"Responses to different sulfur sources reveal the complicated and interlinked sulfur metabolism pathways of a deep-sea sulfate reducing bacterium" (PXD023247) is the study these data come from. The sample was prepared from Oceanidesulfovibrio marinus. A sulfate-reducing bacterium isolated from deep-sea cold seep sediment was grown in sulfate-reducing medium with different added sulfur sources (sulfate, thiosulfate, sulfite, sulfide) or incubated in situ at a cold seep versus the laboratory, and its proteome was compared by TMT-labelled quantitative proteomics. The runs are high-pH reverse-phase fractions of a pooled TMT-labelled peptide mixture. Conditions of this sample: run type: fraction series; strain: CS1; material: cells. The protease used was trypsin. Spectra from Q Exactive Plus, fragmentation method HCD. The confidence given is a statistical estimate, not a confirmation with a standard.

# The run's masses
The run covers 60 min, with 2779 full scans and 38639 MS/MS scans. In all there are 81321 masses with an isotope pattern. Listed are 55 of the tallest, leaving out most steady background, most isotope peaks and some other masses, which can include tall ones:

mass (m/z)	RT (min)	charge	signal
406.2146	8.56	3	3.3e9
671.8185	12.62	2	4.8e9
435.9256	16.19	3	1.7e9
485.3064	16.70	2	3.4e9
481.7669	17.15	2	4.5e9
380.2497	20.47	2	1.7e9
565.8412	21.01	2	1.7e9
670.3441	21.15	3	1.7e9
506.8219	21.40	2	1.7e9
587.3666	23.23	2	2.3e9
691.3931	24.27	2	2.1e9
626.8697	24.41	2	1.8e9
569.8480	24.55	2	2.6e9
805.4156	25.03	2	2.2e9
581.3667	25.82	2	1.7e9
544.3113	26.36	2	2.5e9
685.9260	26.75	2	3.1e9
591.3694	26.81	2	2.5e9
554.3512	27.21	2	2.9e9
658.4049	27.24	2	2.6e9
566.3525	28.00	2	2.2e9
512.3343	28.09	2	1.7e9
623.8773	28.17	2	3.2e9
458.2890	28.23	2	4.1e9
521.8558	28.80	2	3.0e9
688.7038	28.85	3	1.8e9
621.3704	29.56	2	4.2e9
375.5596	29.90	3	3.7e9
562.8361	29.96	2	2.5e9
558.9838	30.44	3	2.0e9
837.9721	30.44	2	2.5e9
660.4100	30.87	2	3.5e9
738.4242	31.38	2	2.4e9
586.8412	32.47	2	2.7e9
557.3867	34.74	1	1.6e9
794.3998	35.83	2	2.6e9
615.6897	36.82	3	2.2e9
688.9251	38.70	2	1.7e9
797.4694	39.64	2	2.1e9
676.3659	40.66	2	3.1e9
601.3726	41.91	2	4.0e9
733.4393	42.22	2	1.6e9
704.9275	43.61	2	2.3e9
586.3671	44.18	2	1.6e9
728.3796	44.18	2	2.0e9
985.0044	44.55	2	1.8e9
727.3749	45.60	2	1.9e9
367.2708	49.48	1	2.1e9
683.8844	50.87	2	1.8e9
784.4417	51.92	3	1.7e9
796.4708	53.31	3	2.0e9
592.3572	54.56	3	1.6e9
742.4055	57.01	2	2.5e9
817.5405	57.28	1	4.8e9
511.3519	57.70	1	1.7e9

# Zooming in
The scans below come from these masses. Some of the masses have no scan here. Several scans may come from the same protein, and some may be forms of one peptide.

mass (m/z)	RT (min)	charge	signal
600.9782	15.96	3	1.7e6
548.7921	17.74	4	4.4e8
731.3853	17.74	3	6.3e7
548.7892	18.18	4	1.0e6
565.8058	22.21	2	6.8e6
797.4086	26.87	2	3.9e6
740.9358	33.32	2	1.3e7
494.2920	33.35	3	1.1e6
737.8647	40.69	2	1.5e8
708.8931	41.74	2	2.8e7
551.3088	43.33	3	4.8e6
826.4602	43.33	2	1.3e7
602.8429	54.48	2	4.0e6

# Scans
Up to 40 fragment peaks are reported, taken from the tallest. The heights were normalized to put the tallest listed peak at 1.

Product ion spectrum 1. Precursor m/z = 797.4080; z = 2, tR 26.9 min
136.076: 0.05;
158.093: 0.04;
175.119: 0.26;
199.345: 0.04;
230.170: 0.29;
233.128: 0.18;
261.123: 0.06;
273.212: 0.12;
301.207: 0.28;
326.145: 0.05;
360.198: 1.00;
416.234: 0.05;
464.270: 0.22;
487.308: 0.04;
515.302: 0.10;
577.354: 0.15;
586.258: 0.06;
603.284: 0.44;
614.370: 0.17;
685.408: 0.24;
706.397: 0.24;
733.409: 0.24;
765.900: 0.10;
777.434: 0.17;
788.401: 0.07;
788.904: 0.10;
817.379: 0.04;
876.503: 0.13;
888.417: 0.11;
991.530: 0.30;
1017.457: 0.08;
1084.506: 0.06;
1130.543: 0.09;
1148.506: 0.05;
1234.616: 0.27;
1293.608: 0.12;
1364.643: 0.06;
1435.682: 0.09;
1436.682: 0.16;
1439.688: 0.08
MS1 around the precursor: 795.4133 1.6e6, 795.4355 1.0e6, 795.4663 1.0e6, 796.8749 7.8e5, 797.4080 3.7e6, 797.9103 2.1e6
Peak assignments:
y1: 175.119
y3: 360.198
y5: 603.284
y7: 817.379
y8: 888.417
y9: 1017.457
y10: 1130.543
y11: 1293.608
b1: 301.207
b2: 464.270
b3: 577.354
b4: 706.397
b5: 777.434
b6: 876.503
b7: 991.530
b9: 1234.616
y1-NH3: 158.093
y5-NH3: 586.258
a1: 273.212
prec-H2O^2+: 788.401
imm. Y: 136.076
cleaved tag: 230.170
prec-H2O^2+ isotope: 788.904
Candidate sequences:
1. (+229.16)-AYLEAVDQDGQR (0.99)

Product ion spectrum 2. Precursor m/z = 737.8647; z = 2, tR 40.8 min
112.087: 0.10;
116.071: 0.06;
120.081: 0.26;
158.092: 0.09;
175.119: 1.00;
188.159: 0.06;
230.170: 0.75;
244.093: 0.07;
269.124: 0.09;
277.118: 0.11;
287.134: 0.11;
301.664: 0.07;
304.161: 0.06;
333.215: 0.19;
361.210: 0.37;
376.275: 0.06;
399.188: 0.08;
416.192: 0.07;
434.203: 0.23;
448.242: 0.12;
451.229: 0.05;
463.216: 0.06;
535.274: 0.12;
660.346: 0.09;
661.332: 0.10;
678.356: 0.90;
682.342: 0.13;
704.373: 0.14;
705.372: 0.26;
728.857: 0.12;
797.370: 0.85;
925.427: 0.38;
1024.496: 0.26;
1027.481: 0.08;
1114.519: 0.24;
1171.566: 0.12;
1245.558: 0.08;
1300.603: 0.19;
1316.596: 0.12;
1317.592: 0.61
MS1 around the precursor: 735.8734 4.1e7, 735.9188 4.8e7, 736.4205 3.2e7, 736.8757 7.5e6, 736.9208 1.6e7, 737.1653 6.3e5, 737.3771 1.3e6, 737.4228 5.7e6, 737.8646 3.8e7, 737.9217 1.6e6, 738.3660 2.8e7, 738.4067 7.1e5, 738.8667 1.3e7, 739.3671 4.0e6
Peak assignments:
y1: 175.119
y2: 304.161
y3: 451.229
y5: 678.356
y8: 1027.481
y9: 1114.519
b1: 361.210
b2: 448.242
b3: 535.274
b4: 682.342
b5: 797.370
b6: 925.427
b7: 1024.496
b8: 1171.566
b9: 1300.603
y1-NH3: 158.092
y2-NH3: 287.134
y3-NH3: 434.203
y5-H2O: 660.346
y5-NH3: 661.332
a1: 333.215
prec-H2O^2+: 728.857
DQ internal: 244.093
FE internal: 277.118
imm. R-NH3: 112.087
imm. F: 120.081
cleaved tag: 230.170
Candidate sequences:
1. (+229.16)-MSSFDQVFER (0.99)

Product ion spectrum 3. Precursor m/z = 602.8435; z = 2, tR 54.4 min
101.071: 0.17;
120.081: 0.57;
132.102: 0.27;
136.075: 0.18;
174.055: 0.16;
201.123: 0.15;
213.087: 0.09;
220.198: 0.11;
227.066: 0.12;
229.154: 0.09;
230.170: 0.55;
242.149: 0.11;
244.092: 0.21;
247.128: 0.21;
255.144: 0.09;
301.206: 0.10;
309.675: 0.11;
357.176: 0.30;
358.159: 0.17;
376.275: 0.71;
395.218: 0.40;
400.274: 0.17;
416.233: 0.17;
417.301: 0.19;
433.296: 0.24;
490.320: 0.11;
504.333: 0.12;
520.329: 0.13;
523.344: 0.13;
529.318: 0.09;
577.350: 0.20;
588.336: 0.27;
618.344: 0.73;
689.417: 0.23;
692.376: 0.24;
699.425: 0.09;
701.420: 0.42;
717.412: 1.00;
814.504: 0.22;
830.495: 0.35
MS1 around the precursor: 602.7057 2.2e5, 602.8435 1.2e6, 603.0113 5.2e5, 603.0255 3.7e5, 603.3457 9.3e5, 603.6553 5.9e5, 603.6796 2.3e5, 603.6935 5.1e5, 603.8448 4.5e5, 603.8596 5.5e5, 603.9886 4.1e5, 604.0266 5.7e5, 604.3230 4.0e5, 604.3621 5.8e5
Peak assignments:
y1: 132.102
y2: 247.128
b1: 301.206
b2: 400.274
b3: 618.344
b4: 717.412
b5: 830.495
y3-H2O: 357.176
y3-NH3: 358.159
a4: 689.417
imm. Q: 101.071
cleaved tag: 230.170
Candidate sequences:
1. (+229.16)-AVW(+31.99)VIQDL (0.90)

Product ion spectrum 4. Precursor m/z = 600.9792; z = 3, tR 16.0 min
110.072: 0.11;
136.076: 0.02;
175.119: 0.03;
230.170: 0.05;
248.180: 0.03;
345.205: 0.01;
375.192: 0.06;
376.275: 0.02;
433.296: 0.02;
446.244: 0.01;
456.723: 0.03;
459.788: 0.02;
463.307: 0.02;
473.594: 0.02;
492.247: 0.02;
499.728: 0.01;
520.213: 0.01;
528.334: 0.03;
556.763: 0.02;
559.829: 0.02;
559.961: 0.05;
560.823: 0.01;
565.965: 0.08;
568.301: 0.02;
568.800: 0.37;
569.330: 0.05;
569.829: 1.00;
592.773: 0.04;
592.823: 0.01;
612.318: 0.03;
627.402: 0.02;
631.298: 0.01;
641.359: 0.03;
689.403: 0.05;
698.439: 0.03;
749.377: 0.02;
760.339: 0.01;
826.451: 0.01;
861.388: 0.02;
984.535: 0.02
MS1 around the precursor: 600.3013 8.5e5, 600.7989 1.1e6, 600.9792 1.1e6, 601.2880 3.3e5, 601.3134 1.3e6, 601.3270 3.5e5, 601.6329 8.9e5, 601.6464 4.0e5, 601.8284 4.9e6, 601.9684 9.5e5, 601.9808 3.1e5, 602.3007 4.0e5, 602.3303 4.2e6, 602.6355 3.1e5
Peak assignments:
y1: 376.275
y2: 463.307
y4: 689.403
y4^2+: 345.205
b4: 612.318
b5: 749.377
b5^2+: 375.192
b6^2+: 456.723
b7^2+: 492.247
b8^2+: 556.763
imm. H: 110.072
imm. Y: 136.076
cleaved tag: 230.170
Candidate sequences:
1. (+229.16)-EE(-18.01)AAHYAEPESK(+229.16) (0.35)
2. (+229.16)-E(-18.01)EAAHYAEPESK(+229.16) (0.35)
3. something unlisted (0.30)

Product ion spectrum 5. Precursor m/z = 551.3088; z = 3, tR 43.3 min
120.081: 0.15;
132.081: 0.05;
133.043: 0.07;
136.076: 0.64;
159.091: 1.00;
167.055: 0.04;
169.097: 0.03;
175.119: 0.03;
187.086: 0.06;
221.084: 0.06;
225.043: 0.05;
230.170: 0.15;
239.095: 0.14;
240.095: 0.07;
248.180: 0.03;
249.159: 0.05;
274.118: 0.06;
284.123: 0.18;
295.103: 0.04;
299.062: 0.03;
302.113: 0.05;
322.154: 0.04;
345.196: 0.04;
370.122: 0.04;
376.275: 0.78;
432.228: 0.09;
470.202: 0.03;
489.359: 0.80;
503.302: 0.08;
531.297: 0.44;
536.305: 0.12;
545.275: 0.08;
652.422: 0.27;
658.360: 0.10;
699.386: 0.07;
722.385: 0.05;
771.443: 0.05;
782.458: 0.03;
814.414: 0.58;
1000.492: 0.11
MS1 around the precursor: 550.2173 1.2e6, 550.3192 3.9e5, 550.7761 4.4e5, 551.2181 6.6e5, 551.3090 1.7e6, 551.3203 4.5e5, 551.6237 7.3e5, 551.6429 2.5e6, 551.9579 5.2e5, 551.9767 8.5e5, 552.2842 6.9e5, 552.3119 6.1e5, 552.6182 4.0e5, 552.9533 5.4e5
Peak assignments:
y1: 376.275
y2: 489.359
y3: 652.422
b1: 345.196
b2: 432.228
b3: 531.297
b5: 699.386
b6: 814.414
b7: 1000.492
a3: 503.302
PA internal: 169.097
DW-CO internal: 274.118
PAD internal: 284.123
DW internal: 302.113
PADW internal: 470.202
imm. Y: 136.076
imm. W: 159.091
cleaved tag: 230.170
Candidate sequences:
1. (+229.16)-N(+0.98)SVPADWYLK(+229.16) (0.99)

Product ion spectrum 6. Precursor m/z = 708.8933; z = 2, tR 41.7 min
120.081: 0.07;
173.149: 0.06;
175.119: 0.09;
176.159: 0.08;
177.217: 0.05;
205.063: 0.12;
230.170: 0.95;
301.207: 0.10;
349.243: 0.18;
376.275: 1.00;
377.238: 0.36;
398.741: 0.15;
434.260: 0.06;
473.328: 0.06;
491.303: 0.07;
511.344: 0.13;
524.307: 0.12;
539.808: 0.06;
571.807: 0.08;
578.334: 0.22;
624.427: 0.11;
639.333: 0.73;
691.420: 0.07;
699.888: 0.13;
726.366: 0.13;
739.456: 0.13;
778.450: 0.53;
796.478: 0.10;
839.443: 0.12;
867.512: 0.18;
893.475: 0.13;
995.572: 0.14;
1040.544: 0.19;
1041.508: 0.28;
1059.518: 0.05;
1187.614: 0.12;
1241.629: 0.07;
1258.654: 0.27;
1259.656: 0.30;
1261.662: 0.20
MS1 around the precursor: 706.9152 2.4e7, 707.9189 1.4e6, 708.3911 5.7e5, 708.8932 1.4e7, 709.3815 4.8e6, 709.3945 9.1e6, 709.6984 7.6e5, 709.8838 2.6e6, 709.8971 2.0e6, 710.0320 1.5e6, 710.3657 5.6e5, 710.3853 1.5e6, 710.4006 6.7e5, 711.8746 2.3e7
Peak assignments:
y1: 376.275
y2: 491.303
y3: 578.334
y4: 691.420
y5: 778.450
y6: 893.475
y7: 1040.544
b1: 377.238
b2: 524.307
b3: 639.333
b4: 726.366
b5: 839.443
b7: 1041.508
a1: 349.243
prec-H2O^2+: 699.888
imm. F: 120.081
cleaved tag: 230.170
Candidate sequences:
1. (+229.16)-FFDSISDK(+229.16) (0.99)

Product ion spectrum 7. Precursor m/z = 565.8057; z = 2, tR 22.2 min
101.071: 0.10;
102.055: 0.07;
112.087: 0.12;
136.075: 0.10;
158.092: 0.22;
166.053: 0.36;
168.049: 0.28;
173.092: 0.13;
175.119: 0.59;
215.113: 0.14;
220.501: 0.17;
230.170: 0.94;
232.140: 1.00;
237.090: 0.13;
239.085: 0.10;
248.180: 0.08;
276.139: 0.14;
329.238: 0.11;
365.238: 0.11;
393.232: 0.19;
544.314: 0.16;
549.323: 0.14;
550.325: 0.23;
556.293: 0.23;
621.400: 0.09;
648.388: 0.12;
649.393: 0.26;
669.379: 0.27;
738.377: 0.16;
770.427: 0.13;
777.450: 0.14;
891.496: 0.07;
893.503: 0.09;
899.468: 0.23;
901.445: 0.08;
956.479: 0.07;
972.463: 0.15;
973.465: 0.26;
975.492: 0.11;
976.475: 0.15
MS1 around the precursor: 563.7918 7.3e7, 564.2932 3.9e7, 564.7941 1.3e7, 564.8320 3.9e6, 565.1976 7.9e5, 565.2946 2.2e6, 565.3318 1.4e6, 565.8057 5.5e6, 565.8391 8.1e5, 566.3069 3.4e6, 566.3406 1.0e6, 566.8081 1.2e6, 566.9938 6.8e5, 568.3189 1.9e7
Peak assignments:
y1: 175.119
y2: 232.140
y6: 738.377
b1: 393.232
b2: 556.293
b3: 669.379
b4: 770.427
b5: 899.468
y1-NH3: 158.092
y2-NH3: 215.113
a1: 365.238
imm. E: 102.055
imm. R-NH3: 112.087
imm. Y: 136.075
cleaved tag: 230.170
Candidate sequences:
1. (+229.16)-YYITEGR (0.99)

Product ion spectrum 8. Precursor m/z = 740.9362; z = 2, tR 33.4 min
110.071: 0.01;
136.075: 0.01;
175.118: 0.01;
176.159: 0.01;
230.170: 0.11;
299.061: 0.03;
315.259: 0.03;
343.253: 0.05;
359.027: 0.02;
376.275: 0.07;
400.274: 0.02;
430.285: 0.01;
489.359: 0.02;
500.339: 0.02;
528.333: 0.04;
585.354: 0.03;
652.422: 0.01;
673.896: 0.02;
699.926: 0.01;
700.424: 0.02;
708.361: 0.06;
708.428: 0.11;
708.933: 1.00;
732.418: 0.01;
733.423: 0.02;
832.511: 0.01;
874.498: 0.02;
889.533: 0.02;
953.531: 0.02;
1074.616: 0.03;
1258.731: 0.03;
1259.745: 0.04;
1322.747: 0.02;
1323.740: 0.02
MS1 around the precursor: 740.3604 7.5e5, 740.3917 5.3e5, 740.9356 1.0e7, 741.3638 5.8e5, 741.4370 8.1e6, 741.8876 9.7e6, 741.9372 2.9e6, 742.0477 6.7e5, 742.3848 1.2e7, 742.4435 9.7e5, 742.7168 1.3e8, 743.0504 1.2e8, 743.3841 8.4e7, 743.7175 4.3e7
Peak assignments:
y1: 376.275
y2: 489.359
y3: 652.422
y6: 953.531
b1: 343.253
b2: 400.274
b3: 528.333
b4: 585.354
y5-CH4SO: 832.511
y6-CH4SO: 889.533
y8-CH4SO: 1074.616
a1: 315.259
a3: 500.339
prec-CH4SO^2+: 708.933
prec-NH3^2+: 732.418
imm. Y: 136.075
cleaved tag: 230.170
Candidate sequences:
1. (+229.16)-LGQGPM(+15.99)YLK(+229.16) (0.99)

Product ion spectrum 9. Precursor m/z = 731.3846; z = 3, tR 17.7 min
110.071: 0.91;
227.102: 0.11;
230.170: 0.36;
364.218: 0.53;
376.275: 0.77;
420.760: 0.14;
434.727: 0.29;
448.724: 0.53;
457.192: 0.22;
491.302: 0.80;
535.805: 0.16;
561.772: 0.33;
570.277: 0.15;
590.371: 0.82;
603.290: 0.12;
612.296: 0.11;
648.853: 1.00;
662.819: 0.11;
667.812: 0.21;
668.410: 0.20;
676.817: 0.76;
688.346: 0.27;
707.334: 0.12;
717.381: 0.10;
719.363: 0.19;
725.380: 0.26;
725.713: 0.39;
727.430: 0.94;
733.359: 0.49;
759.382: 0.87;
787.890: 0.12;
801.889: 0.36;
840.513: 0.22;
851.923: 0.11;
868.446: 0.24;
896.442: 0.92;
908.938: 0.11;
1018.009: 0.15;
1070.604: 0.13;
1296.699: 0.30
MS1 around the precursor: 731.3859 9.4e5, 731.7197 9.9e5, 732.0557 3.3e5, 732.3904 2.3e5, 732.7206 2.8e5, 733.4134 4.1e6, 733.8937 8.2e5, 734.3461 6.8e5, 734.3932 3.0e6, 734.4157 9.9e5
Peak assignments:
y1: 376.275
y2: 491.302
y3: 590.371
y4: 727.430
y4^2+: 364.218
y5: 840.513
y5^2+: 420.760
y7: 1070.604
y7^2+: 535.805
y9: 1296.699
y9^2+: 648.853
y10^2+: 717.381
b4: 688.346
b5: 759.382
b6: 896.442
b6^2+: 448.724
b8^2+: 561.772
b9^2+: 612.296
b10^2+: 676.817
b11^2+: 733.359
b12^2+: 801.889
b14^2+: 908.938
b9-H2O^2+: 603.290
b10-H2O^2+: 667.812
a6: 868.446
prec-H2O^3+: 725.380
prec-NH3^3+: 725.713
PE internal: 227.102
PETE internal: 457.192
PETEI internal: 570.277
PETEIH internal: 707.334
imm. H: 110.071
cleaved tag: 230.170
Candidate sequences:
1. (+229.16)-SENQAHPETEIHVDK(+229.16) (0.99)

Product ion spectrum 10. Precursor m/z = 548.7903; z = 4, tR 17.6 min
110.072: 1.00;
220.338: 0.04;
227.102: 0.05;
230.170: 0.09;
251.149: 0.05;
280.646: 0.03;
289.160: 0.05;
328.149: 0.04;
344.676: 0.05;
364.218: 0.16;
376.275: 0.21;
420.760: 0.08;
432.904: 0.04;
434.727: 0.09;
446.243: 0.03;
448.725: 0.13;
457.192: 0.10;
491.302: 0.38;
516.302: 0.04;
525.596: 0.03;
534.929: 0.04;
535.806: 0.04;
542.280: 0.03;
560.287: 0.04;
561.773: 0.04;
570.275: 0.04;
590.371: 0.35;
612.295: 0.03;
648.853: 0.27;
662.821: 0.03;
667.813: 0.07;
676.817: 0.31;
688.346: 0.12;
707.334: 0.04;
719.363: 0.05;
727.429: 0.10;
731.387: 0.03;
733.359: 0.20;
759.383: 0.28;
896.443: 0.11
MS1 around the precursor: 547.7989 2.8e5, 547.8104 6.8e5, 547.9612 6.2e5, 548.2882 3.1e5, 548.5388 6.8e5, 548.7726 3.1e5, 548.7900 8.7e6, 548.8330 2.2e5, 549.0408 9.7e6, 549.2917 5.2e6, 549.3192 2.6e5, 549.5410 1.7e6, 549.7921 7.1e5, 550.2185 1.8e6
The same neutral mass as scan 9, in a different charge state and at about the same time. The peaks in common include scan 9's y1, y2, y3, y4, y4^2+, y5^2+, y7^2+ and y9^2+.
Peak assignments:
y1: 376.275
y2: 491.302
y3: 590.371
y4: 727.429
y4^2+: 364.218
y5^2+: 420.760
y7^2+: 535.806
y9^2+: 648.853
y9^3+: 432.904
b2: 446.243
b3: 560.287
b4: 688.346
b5: 759.383
b6: 896.443
b6^2+: 448.725
b8^2+: 561.773
b9^2+: 612.295
b10^2+: 676.817
b11^2+: 733.359
b12^3+: 534.929
b3-H2O: 542.280
b10-H2O^2+: 667.813
prec^3+: 731.387
PE internal: 227.102
IH internal: 251.149
PET internal: 328.149
PETE internal: 457.192
PETEI internal: 570.275
PETEIH internal: 707.334
imm. H: 110.072
cleaved tag: 230.170
Candidate sequences:
1. (+229.16)-SENQAHPETEIHVDK(+229.16) (0.99)

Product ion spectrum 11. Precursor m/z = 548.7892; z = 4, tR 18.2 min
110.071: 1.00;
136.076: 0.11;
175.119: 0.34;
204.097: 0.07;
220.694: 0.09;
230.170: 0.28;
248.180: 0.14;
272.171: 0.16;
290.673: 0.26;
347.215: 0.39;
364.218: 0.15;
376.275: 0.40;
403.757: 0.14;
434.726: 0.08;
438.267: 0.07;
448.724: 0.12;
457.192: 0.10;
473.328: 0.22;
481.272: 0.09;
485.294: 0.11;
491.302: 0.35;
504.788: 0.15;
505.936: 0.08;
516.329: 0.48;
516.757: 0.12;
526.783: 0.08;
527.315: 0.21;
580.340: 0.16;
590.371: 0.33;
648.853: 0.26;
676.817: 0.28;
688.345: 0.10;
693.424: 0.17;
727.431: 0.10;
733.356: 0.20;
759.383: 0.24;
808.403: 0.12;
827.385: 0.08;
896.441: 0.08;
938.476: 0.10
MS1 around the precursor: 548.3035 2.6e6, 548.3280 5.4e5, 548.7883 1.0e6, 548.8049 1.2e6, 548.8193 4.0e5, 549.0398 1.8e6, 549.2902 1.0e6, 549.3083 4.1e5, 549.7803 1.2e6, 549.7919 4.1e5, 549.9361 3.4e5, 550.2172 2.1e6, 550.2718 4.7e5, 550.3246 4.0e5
Same neutral mass as scan 9, at another charge. Recurring here: that scan's b10^2+, b11^2+, y1, y2, y3, y4, y4^2+ and y9^2+.
Peak assignments:
y1: 376.275
y2: 491.302
y3: 590.371
y4: 727.431
y4^2+: 364.218
y9^2+: 648.853
y14^2+: 938.476
b4: 688.345
b5: 759.383
b6: 896.441
b6^2+: 448.724
b10^2+: 676.817
b11^2+: 733.356
PETE internal: 457.192
imm. H: 110.071
cleaved tag: 230.170
Candidate sequences:
1. (+229.16)-SENQAHPETEIHVDK(+229.16) (0.99)

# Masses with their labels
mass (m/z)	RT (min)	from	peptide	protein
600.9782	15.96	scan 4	(+229.16)-EE(-18.01)AAHYAEPESK(+229.16) (only a guess)	Helix-turn-helix transcriptional regulator (A0A6P1ZLK0), if the peptide is right
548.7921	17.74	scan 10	(+229.16)-SENQAHPETEIHVDK(+229.16)	Helix-turn-helix transcriptional regulator (A0A6P1ZLK0)
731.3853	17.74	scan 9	(+229.16)-SENQAHPETEIHVDK(+229.16)	Helix-turn-helix transcriptional regulator (A0A6P1ZLK0)
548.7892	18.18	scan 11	(+229.16)-SENQAHPETEIHVDK(+229.16)	Helix-turn-helix transcriptional regulator (A0A6P1ZLK0)
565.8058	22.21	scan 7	(+229.16)-YYITEGR	CocE/NonD family hydrolase (A0ABX6NFD2)
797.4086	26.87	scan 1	(+229.16)-AYLEAVDQDGQR	CocE/NonD family hydrolase (A0ABX6NFD2)
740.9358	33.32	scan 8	(+229.16)-LGQGPM(+15.99)YLK(+229.16)	Helix-turn-helix transcriptional regulator (A0A6P1ZLK0)
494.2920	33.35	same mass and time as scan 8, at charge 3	(+229.16)-LGQGPM(+15.99)YLK(+229.16)	Helix-turn-helix transcriptional regulator (A0A6P1ZLK0)
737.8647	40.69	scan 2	(+229.16)-MSSFDQVFER	Helix-turn-helix transcriptional regulator (A0A6P1ZLK0)
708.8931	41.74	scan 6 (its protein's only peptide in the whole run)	(+229.16)-FFDSISDK(+229.16)	ArsR family transcriptional regulator (A0A6P1ZJZ1) (rests on one peptide)
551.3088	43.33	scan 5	(+229.16)-N(+0.98)SVPADWYLK(+229.16)	Helix-turn-helix transcriptional regulator (A0A6P1ZLK0)
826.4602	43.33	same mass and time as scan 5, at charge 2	(+229.16)-N(+0.98)SVPADWYLK(+229.16)	Helix-turn-helix transcriptional regulator (A0A6P1ZLK0)
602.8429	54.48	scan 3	(+229.16)-AVW(+31.99)VIQDL	Helix-turn-helix transcriptional regulator (A0A6P1ZLK0)

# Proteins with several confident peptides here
- Scans 1 and 7: 2 peptides of CocE/NonD family hydrolase (E8L03_08330, A0ABX6NFD2). These scans cover residues 536-554 of its 654 residues.
- Scans 2, 3, 5, 8, 9, 10 and 11: 5 peptides of Helix-turn-helix transcriptional regulator (DQK91_01655, A0A6P1ZLK0). These scans cover residues 1-10, 41-50, 64-72, 201-215 and 224-231 of its 231 residues. Scan 4 may belong here too.